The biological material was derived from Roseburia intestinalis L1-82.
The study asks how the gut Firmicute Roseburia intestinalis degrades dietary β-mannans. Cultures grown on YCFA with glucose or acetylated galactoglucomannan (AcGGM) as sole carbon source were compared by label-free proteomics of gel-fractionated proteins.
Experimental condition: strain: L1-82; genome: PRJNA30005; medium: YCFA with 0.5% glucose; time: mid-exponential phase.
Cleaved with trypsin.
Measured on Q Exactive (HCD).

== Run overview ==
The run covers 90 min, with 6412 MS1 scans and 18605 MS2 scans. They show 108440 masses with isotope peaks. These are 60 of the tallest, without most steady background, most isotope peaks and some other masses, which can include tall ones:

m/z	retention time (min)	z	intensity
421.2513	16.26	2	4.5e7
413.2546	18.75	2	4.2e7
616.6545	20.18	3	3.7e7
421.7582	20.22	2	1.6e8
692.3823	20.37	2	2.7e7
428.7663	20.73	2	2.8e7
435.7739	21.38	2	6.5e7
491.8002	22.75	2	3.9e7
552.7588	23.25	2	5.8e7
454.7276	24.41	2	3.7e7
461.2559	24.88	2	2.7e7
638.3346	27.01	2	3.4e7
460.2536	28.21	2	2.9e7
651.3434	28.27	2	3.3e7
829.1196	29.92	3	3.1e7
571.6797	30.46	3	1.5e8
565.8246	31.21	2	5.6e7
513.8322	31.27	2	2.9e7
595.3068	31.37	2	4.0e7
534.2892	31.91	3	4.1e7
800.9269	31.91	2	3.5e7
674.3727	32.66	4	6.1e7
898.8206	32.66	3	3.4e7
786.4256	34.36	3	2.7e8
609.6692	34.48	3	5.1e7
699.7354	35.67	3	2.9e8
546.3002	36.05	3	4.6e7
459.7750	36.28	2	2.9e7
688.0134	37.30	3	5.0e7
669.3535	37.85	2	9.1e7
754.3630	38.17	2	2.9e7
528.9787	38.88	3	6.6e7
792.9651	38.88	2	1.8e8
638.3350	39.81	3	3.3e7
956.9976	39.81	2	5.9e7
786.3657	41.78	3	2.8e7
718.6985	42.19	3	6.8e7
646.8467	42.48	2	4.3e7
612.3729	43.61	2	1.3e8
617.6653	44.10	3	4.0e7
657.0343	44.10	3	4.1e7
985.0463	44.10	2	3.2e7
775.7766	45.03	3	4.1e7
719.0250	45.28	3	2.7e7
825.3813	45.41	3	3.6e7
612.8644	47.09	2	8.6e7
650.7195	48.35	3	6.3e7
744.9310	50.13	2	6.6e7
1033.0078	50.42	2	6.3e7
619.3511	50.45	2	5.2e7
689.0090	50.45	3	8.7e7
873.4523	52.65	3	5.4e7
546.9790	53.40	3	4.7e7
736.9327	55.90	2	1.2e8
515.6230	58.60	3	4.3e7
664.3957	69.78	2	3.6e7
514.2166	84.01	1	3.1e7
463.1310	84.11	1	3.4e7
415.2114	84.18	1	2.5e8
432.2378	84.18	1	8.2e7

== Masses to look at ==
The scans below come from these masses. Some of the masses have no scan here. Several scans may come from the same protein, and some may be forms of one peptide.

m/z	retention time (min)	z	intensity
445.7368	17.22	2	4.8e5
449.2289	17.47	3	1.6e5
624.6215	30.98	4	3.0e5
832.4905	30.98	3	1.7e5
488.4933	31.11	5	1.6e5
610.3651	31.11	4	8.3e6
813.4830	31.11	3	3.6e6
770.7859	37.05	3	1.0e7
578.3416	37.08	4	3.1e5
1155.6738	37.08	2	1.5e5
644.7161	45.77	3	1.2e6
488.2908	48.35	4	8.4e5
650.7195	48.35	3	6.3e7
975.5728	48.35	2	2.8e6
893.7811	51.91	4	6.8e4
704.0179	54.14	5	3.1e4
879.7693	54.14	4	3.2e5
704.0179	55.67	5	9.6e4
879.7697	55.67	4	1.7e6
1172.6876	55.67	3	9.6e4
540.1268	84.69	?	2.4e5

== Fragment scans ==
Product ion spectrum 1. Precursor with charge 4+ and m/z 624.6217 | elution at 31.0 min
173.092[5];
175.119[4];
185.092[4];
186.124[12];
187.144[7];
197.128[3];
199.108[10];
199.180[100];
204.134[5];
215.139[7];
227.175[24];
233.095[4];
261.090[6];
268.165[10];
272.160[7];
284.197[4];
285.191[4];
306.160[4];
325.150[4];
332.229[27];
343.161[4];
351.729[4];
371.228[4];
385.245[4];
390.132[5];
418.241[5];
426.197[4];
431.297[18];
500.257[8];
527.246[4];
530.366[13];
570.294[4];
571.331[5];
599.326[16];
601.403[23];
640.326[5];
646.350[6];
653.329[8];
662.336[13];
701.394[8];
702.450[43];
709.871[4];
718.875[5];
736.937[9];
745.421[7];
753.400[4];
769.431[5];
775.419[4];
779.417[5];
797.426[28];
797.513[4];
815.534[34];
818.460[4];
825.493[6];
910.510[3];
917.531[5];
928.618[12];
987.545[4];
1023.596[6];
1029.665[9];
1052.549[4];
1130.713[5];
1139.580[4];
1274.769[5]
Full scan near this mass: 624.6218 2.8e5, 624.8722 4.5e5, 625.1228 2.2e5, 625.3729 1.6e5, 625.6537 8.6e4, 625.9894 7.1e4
Peptide matches:
1. LIGSAQRVPTPTGSTTILTAVVK[Carbamidomethyl]K, about even
2. LIGSAQRVPTPTGSTTILTAVVKK[Carbamidomethyl], less likely
The site of the modification is ambiguous.
Protein: Glyceraldehyde-3-phosphate dehydrogenase (gap, C7GDN3), if the peptide is right
Peak annotations (best match):
a2	199.180
y6	702.450
y7	815.534
y2	332.229
b2	227.175
y5	601.403
y3	431.297
y4	530.366
y8	928.618
internal-PT	199.108
y14(2+)	736.937
y9	1029.665
internal-TI-28	187.144
internal-TAV	272.160
internal-TI	215.139
b10	1023.596
b8	825.493
internal-TA	173.092
y12	1274.769
y10	1130.713
internal-PTGS	343.161
b4	371.228
internal-VK[Carbamidomethyl]	285.191
b3	284.197
b16-18(2+)	775.419
internal-LTAV	385.245
y6(2+)	351.729
internal-VP	197.128

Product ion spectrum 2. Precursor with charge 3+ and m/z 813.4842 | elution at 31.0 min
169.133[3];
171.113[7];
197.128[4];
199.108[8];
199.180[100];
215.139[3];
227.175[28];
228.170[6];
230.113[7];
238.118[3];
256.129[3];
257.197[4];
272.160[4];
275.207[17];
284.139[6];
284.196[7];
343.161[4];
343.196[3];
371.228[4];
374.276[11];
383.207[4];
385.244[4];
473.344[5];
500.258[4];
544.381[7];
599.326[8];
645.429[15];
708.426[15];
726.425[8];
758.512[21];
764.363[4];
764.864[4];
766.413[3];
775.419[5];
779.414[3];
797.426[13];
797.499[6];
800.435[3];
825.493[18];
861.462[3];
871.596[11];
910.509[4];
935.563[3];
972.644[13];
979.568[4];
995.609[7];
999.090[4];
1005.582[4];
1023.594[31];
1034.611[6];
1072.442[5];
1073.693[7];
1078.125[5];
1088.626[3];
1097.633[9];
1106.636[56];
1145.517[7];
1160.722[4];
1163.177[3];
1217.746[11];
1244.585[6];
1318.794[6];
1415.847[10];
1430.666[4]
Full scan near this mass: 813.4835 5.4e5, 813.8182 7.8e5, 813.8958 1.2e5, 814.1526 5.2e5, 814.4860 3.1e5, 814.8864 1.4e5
Peptide matches:
1. LIGSAQRVPTPTGSTTILTAVVKK, almost certain
Protein: Glyceraldehyde-3-phosphate dehydrogenase (gap, C7GDN3)
Peak annotations:
a2	199.180
y22(2+)	1106.636
b10	1023.594
b2	227.175
y7	758.512
b8	825.493
y2	275.207
y14(2+)	708.426
y6	645.429
y9	972.644
y3	374.276
y12	1217.746
y8	871.596
y14	1415.847
y22-18(2+)	1097.633
b7	726.425
internal-PT	199.108
y5	544.381
internal-IG	171.113
y10	1073.693
b3	284.196
internal-VK	228.170
y20(2+)	1034.611
a8	797.499
y13	1318.794
y21(2+)	1078.125
y4	473.344
b16-18(2+)	775.419
internal-VP	197.128
b10-18	1005.582
y11	1160.722
y19(2+)	999.090
b4	371.228
internal-TAV	272.160
internal-PTGS	343.161
y2-18	257.197
internal-LTAV	385.244
y23(2+)	1163.177
internal-TI	215.139
internal-PTG-18	238.118
internal-PTG	256.129
internal-VP-28	169.133

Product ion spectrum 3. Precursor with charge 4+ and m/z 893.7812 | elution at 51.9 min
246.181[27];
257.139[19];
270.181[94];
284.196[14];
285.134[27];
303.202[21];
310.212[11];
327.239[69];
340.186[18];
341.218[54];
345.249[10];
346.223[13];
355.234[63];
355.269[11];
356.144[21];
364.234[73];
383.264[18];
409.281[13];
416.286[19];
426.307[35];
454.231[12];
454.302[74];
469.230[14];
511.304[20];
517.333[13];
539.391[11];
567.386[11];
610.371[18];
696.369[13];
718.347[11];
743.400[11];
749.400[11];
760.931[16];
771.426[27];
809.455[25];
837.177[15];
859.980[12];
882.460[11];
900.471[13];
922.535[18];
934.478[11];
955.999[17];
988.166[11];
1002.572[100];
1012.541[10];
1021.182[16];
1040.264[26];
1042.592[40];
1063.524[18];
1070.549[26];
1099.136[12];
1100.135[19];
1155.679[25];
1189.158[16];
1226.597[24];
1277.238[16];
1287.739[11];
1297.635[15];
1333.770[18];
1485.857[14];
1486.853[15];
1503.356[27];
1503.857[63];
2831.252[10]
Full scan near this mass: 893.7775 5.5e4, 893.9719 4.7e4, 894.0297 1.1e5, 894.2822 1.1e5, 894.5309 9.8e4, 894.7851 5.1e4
Peptide matches:
1. AIGLVIPELNGK[Carbamidomethyl]LIGSAQRVPTPTGSTTILTAVVK, less likely
Protein: Glyceraldehyde-3-phosphate dehydrogenase (gap, C7GDN3), if the peptide is right
Peak annotations:
y29(3+)	1002.572
internal-GLV	270.181
b5	454.302
y3-18	327.239
b4	355.234
y29(2+)+i	1503.857
y21(2+)	1042.592
a5	426.307
y29(2+)	1503.356
y2	246.181
y30(3+)	1040.264
y23(2+)	1155.679
y4	416.286
internal-IPE	340.186
y26(2+)	1333.770
internal-IGLV	383.264
y15+i	1486.853
y15	1485.857
internal-IGL	284.196
internal-PELNGK[Carbamidomethyl]	696.369
y5	517.333
y22(2+)	1099.136
internal-PELN	454.231
a6	539.391
internal-VIP	310.212
b6	567.386
y13	1287.739
y3	345.249

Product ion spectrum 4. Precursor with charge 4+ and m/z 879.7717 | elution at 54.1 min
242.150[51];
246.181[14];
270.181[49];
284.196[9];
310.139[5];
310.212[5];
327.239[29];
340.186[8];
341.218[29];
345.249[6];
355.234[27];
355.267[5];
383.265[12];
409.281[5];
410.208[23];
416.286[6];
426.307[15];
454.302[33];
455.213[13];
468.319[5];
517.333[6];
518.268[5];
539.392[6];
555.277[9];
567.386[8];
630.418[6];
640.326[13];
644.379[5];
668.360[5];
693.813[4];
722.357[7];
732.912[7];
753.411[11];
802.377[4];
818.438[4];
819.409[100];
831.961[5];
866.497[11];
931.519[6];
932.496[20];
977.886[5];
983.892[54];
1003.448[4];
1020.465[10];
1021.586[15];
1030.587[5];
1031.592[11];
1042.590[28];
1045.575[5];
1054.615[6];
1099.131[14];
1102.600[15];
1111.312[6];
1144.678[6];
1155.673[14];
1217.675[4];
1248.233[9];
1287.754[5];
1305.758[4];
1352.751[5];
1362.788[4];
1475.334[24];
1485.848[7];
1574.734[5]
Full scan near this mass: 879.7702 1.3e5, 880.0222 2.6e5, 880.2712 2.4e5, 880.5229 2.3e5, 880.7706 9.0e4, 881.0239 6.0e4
Peptide matches:
1. AIGLVIPELN[Deamidated]GKLIGSAQRVPTPTGSTTILTAVVK, highly likely
Protein: Glyceraldehyde-3-phosphate dehydrogenase (gap, C7GDN3)
Peak annotations:
y29(3+)	983.892
b3	242.150
internal-GLV	270.181
b5	454.302
y3-18	327.239
y21(2+)	1042.590
b4	355.234
y29(2+)	1475.334
a5	426.307
b10	1021.586
y2	246.181
y22(2+)	1099.131
y23(2+)	1155.673
internal-PELN[Deamidated]	455.213
internal-PELN[Deamidated]GK	640.326
internal-IGLV	383.265
internal-IGL	284.196
y25(2+)	1248.233
internal-IPE	340.186
b6	567.386
y15	1485.848
y33(3+)	1111.312
y6	630.418
y31(3+)	1054.615
y3	345.249
y5	517.333
a6	539.392
y4	416.286
internal-KLI	355.267
y13	1287.754
internal-VIP	310.212
y13(2+)	644.379

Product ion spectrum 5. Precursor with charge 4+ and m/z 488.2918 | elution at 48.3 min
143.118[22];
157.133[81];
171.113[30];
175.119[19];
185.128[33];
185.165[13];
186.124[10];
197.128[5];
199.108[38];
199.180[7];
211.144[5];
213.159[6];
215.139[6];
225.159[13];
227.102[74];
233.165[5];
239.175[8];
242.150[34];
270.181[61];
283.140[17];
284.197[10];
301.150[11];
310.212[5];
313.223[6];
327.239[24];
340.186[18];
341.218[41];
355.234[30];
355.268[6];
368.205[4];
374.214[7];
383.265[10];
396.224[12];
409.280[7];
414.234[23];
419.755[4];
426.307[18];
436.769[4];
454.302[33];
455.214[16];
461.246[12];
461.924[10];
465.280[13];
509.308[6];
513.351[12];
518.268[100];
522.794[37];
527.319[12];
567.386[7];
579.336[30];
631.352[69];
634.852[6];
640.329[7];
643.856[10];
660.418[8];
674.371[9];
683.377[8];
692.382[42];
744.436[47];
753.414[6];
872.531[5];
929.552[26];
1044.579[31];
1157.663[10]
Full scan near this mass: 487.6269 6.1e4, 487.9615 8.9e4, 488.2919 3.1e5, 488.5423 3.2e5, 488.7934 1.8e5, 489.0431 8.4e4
Relative to scan 4, the neutral mass is about 1565.92 Da lighter. Shared peaks include that scan's b3, b4, b5 and b6. Moved by the same mass, divided by the ion's charge: that scan's y25(2+) to 465.280 (y9(2+) here), y29(2+) to 692.382 (y13(2+) here), y29(3+) to 461.924 (y13(3+) here).
Peptide matches:
1. AIGLVIPELN[Deamidated]GKLIGSAQR, almost certain
Protein: Glyceraldehyde-3-phosphate dehydrogenase (gap, C7GDN3)
Peak annotations:
y5	518.268
a2	157.133
internal-PE	227.102
y6	631.352
internal-GLV	270.181
y7	744.436
y13(2+)	692.382
internal-PE-28	199.108
y10(2+)	522.794
b3	242.150
b5	454.302
b2	185.128
y10	1044.579
internal-IG	171.113
b4	355.234
y11(2+)	579.336
y9	929.552
a4	327.239
internal-LN[Deamidated]GK	414.234
internal-IG-28	143.118
y1	175.119
internal-IPE	340.186
a5	426.307
internal-PELN[Deamidated]	455.214
internal-LV-28	185.165
y9(2+)	465.280
y4	461.246
internal-N[Deamidated]GK	301.150
internal-IGL	284.197
internal-GK	186.124
y12(2+)	643.856
internal-IGLV	383.265
y13(3+)	461.924
y11	1157.663
y13-18(2+)	683.377
b6	567.386
y3	374.214
internal-PELN[Deamidated]GK	640.329
y12-18(2+)	634.852
internal-KLI	355.268
internal-LV	213.159
y8	872.531
internal-VIP	310.212
internal-IP	211.144
y8(2+)	436.769

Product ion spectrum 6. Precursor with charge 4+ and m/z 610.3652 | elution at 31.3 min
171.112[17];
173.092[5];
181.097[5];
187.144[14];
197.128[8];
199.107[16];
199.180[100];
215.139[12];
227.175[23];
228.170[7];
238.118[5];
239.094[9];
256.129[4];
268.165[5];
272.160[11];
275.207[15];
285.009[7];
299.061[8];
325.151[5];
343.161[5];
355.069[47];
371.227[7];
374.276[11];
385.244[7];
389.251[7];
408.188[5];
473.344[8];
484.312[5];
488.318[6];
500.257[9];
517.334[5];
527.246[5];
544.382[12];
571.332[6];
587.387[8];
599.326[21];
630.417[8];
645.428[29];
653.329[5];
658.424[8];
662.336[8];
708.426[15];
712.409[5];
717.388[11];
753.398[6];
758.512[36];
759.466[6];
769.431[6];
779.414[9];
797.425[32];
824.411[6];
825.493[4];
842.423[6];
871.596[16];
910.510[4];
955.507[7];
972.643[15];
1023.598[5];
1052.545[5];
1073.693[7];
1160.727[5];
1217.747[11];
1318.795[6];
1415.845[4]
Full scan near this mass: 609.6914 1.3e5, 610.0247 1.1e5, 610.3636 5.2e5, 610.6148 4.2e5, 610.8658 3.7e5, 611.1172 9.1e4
The same neutral mass as scan 2, at another charge and at about the same time. Recurring here: scan 2's y8, y9, y10, y11, y12, y13, y14 and y14(2+).
Peptide matches:
1. LIGSAQRVPTPTGSTTILTAVVKK, almost certain
Protein: Glyceraldehyde-3-phosphate dehydrogenase (gap, C7GDN3)
Peak annotations:
a2	199.180
y7	758.512
y6	645.428
b2	227.175
internal-IG	171.112
internal-PT	199.107
y8	871.596
y14(2+)	708.426
y9	972.643
y2	275.207
internal-TI-28	187.144
y5	544.382
internal-TI	215.139
internal-TAV	272.160
y12	1217.747
y3	374.276
y4	473.344
internal-VP	197.128
internal-VK	228.170
internal-LTAV	385.244
y10	1073.693
b4	371.227
y13	1318.795
internal-PTGS	343.161
internal-PTG-18	238.118
internal-TA	173.092
y11	1160.727
internal-PT-18	181.097
b10	1023.598
y14	1415.845
internal-PTG	256.129
b8	825.493

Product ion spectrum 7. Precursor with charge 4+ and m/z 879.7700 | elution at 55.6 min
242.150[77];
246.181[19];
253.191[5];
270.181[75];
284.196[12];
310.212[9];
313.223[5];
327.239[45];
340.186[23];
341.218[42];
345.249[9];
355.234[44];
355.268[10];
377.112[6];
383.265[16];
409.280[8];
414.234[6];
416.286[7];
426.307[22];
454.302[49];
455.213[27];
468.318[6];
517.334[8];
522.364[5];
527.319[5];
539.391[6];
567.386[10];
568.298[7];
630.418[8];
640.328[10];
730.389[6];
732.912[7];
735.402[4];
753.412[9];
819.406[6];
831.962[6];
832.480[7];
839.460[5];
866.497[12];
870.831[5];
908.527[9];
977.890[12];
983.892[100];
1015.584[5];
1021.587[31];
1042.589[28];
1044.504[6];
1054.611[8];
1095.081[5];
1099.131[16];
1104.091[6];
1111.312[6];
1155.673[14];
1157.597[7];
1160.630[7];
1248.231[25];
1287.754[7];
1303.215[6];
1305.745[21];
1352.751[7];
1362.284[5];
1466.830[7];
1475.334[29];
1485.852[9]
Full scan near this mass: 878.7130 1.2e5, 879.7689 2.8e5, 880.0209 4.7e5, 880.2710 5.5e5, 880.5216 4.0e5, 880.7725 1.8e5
The same precursor as scan 4, but 2 min later. The peaks in common include scan 4's y21(2+), y22(2+), y23(2+), y25(2+), y29(2+), y29(3+), y31(3+) and y33(3+).
Peptide matches:
1. AIGLVIPELN[Deamidated]GKLIGSAQRVPTPTGSTTILTAVVK, almost certain
Protein: Glyceraldehyde-3-phosphate dehydrogenase (gap, C7GDN3)
Peak annotations:
y29(3+)	983.892
b3	242.150
internal-GLV	270.181
b5	454.302
y3-18	327.239
b4	355.234
b10	1021.587
y29(2+)	1475.334
y21(2+)	1042.589
internal-PELN[Deamidated]	455.213
y25(2+)	1248.231
internal-IPE	340.186
a5	426.307
y26(2+)	1305.745
y2	246.181
y22(2+)	1099.131
internal-IGLV	383.265
y23(2+)	1155.673
internal-IGL	284.196
b6	567.386
internal-PELN[Deamidated]GK	640.328
internal-KLI	355.268
y27(3+)	908.527
internal-VIP	310.212
y3	345.249
y15	1485.852
y6	630.418
y5	517.334
y31(3+)	1054.611
y29-17(2+)	1466.830
y13	1287.754
y4	416.286
internal-LN[Deamidated]GK	414.234
y33(3+)	1111.312
a6	539.391
y27(2+)	1362.284
y26(3+)	870.831

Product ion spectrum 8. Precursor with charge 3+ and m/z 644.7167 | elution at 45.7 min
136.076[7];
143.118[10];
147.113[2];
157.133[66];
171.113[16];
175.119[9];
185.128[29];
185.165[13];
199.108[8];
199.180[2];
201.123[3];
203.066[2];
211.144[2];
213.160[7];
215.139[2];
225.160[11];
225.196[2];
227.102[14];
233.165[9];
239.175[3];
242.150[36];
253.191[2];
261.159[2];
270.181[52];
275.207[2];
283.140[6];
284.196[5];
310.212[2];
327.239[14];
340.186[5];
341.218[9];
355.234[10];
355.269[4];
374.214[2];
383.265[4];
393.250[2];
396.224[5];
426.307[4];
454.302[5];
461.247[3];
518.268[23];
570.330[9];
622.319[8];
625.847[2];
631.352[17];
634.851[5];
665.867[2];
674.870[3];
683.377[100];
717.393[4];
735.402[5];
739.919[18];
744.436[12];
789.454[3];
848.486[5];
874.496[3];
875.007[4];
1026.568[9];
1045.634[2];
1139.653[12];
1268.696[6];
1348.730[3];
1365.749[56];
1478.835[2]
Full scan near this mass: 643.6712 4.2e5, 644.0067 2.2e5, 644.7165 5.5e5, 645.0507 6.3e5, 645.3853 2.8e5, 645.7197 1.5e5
Compared with scan 5, this peptide measures about 18.01 Da lighter. The peaks in common include scan 5's b4, b5, y1, y3, y4, y5, y6 and y7. Moved by the same mass, divided by the ion's charge: scan 5's y10 to 1026.568, y11 to 1139.653, y11(2+) to 570.330, y12(2+) to 634.851, y13(2+) to 683.377.
Peptide matches:
1. AIGLVIPELN[Ammonia-loss]GKLIGSAQR, more likely than not
Protein: Glyceraldehyde-3-phosphate dehydrogenase (gap, C7GDN3), if the peptide is right
Peak annotations:
y13(2+)	683.377
a2	157.133
y13	1365.749
internal-GLV	270.181
b3	242.150
b2	185.128
y5	518.268
y14(2+)	739.919
y6	631.352
internal-IG	171.113
internal-PE	227.102
a4	327.239
internal-LV-28	185.165
y11	1139.653
y7	744.436
b4	355.234
internal-IG-28	143.118
y1	175.119
y11(2+)	570.330
y10	1026.568
internal-PELN[Ammonia-loss]GK	622.319
internal-PE-28	199.108
internal-LV	213.160
y12	1268.696
internal-N[Ammonia-loss]GK	283.140
b5	454.302
internal-IPE	340.186
internal-IGL	284.196
y12(2+)	634.851
internal-LN[Ammonia-loss]GK	396.224
internal-KLI	355.269
internal-IGLV	383.265
a5	426.307
y15(2+)	789.454
y4	461.247
y13-17(2+)	674.870
y13-17	1348.730
y3	374.214
y14	1478.835
y12-18(2+)	625.847
internal-VIP	310.212
internal-IP	211.144

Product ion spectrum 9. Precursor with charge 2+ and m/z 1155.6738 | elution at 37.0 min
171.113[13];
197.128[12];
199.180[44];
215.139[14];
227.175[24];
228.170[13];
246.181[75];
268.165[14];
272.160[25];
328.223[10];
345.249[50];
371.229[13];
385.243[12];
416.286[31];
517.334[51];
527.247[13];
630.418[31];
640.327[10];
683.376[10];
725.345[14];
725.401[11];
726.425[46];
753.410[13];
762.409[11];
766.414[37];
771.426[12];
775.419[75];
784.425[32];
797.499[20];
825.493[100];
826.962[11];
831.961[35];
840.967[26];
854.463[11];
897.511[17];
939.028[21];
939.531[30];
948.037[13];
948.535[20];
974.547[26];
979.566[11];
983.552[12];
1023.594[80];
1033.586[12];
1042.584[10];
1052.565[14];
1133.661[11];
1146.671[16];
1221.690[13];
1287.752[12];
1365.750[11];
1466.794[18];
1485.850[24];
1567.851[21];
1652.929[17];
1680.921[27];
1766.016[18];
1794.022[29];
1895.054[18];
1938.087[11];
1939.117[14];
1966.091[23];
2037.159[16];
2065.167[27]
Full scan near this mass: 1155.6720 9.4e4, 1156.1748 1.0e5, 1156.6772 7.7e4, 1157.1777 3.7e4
Against scan 2, the neutral mass is about 128.10 Da lighter. Shared peaks include that scan's b2, b4, b7, b8 and b10. Shifted by that mass: scan 2's y3 to 246.181 (y2 here), y4 to 345.249 (y3 here), y5 to 416.286 (y4 here), y6 to 517.334 (y5 here), y7 to 630.418 (y6 here).
Peptide matches:
1. LIGSAQRVPTPTGSTTILTAVVK, almost certain
Protein: Glyceraldehyde-3-phosphate dehydrogenase (gap, C7GDN3)
Peak annotations:
b8	825.493
b10	1023.594
y2	246.181
b16-18(2+)	775.419
y5	517.334
y3	345.249
b7	726.425
a2	199.180
b17-18(2+)	831.961
b16(2+)	784.425
y6	630.418
y4	416.286
b19-18(2+)+i	939.531
b18	1794.022
b17	1680.921
b21	2065.167
b17(2+)	840.967
b20-18(2+)	974.547
internal-TAV	272.160
y15	1485.850
b2	227.175
b20	1966.091
b16	1567.851
b19-18(2+)	939.028
a8	797.499
b19(2+)+i	948.535
a18	1766.016
b15	1466.794
b19	1895.054
b18(2+)	897.511
a17	1652.929
a21	2037.159
parent-18(2+)	1146.671
internal-TI	215.139
b19(2+)	948.037
b4	371.229
b12	1221.690
y2-18	228.170
internal-IG	171.113
b20(2+)	983.552
y21-18(2+)	1033.586
internal-VP	197.128
y13	1287.752
internal-LTAV	385.243
b14	1365.750
y21(2+)	1042.584
y3-17	328.223
b14(2+)	683.376

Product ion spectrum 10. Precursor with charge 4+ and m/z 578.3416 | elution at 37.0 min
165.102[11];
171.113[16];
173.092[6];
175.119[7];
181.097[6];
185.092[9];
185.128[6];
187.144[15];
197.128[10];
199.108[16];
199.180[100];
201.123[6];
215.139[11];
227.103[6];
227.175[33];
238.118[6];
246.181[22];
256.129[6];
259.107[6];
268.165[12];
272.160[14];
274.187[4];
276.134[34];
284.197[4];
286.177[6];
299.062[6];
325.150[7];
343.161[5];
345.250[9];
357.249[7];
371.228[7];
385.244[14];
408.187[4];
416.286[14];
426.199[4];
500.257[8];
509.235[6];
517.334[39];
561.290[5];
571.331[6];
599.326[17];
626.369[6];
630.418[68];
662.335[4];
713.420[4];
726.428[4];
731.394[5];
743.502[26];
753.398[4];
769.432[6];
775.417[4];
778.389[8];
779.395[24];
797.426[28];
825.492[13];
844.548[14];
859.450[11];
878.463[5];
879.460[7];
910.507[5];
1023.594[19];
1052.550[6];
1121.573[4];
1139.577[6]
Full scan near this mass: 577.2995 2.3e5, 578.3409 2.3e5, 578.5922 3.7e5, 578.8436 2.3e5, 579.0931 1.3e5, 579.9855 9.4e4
The same neutral mass as scan 9, in a different charge state and at about the same time. The peaks in common include that scan's b7, b8, b10, y2, y3, y4, y5 and y6.
Peptide matches:
1. LIGSAQRVPTPTGSTTILTAVVK, almost certain
Protein: Glyceraldehyde-3-phosphate dehydrogenase (gap, C7GDN3)
Peak annotations:
a2	199.180
y6	630.418
y5	517.334
b2	227.175
y7	743.502
y2	246.181
b10	1023.594
internal-IG	171.113
internal-PT	199.108
internal-TI-28	187.144
y4	416.286
internal-TAV	272.160
internal-LTAV	385.244
y8	844.548
b8	825.492
internal-LTA-18	268.165
internal-TI	215.139
internal-VP	197.128
y3	345.250
b4	371.228
internal-PTG	256.129
internal-TA	173.092
internal-PT-18	181.097
internal-PTG-18	238.118
internal-LTA	286.177
internal-PTGS	343.161
b7	726.428
b16-18(2+)	775.417
b3	284.197

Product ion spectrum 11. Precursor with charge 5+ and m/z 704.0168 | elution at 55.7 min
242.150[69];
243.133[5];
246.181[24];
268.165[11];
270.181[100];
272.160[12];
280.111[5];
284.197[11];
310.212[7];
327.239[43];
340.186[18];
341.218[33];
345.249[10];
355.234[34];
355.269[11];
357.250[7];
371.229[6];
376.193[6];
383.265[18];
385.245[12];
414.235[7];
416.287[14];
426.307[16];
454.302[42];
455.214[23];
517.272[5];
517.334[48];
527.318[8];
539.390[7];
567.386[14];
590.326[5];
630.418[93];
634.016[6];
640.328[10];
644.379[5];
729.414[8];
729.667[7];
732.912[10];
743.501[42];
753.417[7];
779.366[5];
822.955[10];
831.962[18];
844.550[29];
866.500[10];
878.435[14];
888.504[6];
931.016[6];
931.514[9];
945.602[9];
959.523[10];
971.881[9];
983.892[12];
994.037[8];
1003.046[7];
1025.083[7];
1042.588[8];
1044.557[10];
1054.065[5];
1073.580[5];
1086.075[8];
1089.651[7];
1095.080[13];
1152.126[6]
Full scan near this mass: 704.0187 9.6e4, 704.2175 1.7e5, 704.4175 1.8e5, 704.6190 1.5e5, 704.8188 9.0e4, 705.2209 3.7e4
Same neutral mass as scan 7, in a different charge state and at about the same time. Shared peaks include scan 7's b6, y2, y3, y4, y5, y6, y21(2+) and y29(3+).
Peptide matches:
1. AIGLVIPELN[Deamidated]GKLIGSAQRVPTPTGSTTILTAVVK, more likely than not
2. AIGLVIPELNGKLIGSAQRVPTPTGSTTILTAVVK via the M+1 peak, less likely
The extra dalton could be deamidation or an isotope peak.
Protein: Glyceraldehyde-3-phosphate dehydrogenase (gap, C7GDN3), if the peptide is right
Peak annotations (best match):
internal-GLV	270.181
y6	630.418
b3	242.150
y5	517.334
y3-18	327.239
b5	454.302
y7	743.501
b4	355.234
y8	844.550
y2	246.181
internal-PELN[Deamidated]	455.214
internal-IGLV	383.265
internal-IPE	340.186
a5	426.307
y4	416.287
b6	567.386
internal-LTAV	385.245
y29(3+)	983.892
internal-TAV	272.160
internal-KLI	355.269
internal-IGL	284.197
y3	345.249
internal-PELN[Deamidated]GK	640.328
y9	945.602
y21(2+)	1042.588
internal-LN[Deamidated]GK	414.235
internal-VIP	310.212
a6	539.390
y11	1089.651
internal-LIGS	371.229
y13(2+)	644.379
internal-EL	243.133

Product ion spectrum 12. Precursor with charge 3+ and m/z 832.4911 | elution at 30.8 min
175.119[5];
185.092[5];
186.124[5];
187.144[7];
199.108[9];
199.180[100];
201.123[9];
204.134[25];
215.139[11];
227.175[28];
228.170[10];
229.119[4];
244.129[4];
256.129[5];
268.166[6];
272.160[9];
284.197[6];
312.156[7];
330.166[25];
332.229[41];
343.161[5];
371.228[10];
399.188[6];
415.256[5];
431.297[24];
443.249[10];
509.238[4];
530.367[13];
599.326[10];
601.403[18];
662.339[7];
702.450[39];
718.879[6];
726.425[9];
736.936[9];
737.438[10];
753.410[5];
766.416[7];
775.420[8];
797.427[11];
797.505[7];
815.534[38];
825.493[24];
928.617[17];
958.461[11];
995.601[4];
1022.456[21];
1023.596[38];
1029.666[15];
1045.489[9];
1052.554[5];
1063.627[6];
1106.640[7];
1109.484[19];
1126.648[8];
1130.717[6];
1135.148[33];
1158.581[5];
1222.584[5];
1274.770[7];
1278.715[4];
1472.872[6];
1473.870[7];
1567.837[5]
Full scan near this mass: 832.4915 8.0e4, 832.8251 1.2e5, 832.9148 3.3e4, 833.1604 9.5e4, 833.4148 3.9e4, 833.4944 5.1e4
Relative to scan 6, the neutral mass is about 57.02 Da heavier. Recurring here: that scan's b2, b4, b8 and b10. Moved by the same mass: scan 6's y2 to 332.229, y3 to 431.297, y4 to 530.367, y5 to 601.403, y6 to 702.450.
Peptide matches:
1. LIGSAQRVPTPTGSTTILTAVVKK[Carbamidomethyl], more likely than not
Protein: Glyceraldehyde-3-phosphate dehydrogenase (gap, C7GDN3), if the peptide is right
Peak annotations:
a2	199.180
y2	332.229
y6	702.450
b10	1023.596
y7	815.534
y22(2+)	1135.148
b2	227.175
y1	204.134
b8	825.493
y3	431.297
y5	601.403
y8	928.617
y9	1029.666
y4	530.367
internal-TI	215.139
internal-VK	228.170
y14(2+)+i	737.438
b4	371.228
internal-PT	199.108
y14(2+)	736.936
internal-TAV	272.160
b7	726.425
b16-18(2+)	775.420
y12	1274.770
y14+i	1473.870
y21(2+)	1106.640
internal-TI-28	187.144
y10	1130.717
y14	1472.872
b3	284.197
internal-PTG	256.129
y1-18	186.124
b16	1567.837
internal-PTGS	343.161
b13	1278.715
a10	995.601

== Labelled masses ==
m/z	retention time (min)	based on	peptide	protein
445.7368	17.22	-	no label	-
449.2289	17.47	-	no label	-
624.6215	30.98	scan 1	LIGSAQRVPTPTGSTTILTAVVK[Carbamidomethyl]K (only a guess)	gap, if the peptide is right
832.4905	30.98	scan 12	LIGSAQRVPTPTGSTTILTAVVKK[Carbamidomethyl] (uncertain)	gap, if the peptide is right
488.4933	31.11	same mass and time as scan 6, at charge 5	LIGSAQRVPTPTGSTTILTAVVKK	gap
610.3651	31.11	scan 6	LIGSAQRVPTPTGSTTILTAVVKK	gap
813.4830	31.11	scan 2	LIGSAQRVPTPTGSTTILTAVVKK	gap
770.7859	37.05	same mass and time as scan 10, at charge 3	LIGSAQRVPTPTGSTTILTAVVK	gap
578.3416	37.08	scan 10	LIGSAQRVPTPTGSTTILTAVVK	gap
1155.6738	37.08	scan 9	LIGSAQRVPTPTGSTTILTAVVK	gap
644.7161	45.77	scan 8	AIGLVIPELN[Ammonia-loss]GKLIGSAQR (uncertain)	gap, if the peptide is right
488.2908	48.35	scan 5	AIGLVIPELN[Deamidated]GKLIGSAQR	gap
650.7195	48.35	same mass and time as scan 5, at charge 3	AIGLVIPELN[Deamidated]GKLIGSAQR	gap
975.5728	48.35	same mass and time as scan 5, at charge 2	AIGLVIPELN[Deamidated]GKLIGSAQR	gap
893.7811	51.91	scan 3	AIGLVIPELNGK[Carbamidomethyl]LIGSAQRVPTPTGSTTILTAVVK (only a guess)	gap, if the peptide is right
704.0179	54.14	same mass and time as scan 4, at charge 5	AIGLVIPELN[Deamidated]GKLIGSAQRVPTPTGSTTILTAVVK	gap
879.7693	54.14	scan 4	AIGLVIPELN[Deamidated]GKLIGSAQRVPTPTGSTTILTAVVK	gap
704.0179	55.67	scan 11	AIGLVIPELN[Deamidated]GKLIGSAQRVPTPTGSTTILTAVVK (uncertain)	gap, if the peptide is right
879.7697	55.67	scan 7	AIGLVIPELN[Deamidated]GKLIGSAQRVPTPTGSTTILTAVVK	gap
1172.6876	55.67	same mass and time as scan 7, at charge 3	AIGLVIPELN[Deamidated]GKLIGSAQRVPTPTGSTTILTAVVK	gap
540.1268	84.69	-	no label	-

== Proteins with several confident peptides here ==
- Scans 2, 4, 5, 6, 7, 9 and 10: 4 peptides of Glyceraldehyde-3-phosphate dehydrogenase (gap, C7GDN3). These scans cover residues 218-253 of its 338 residues. Scans 1, 3, 8, 11 and 12 may belong here too.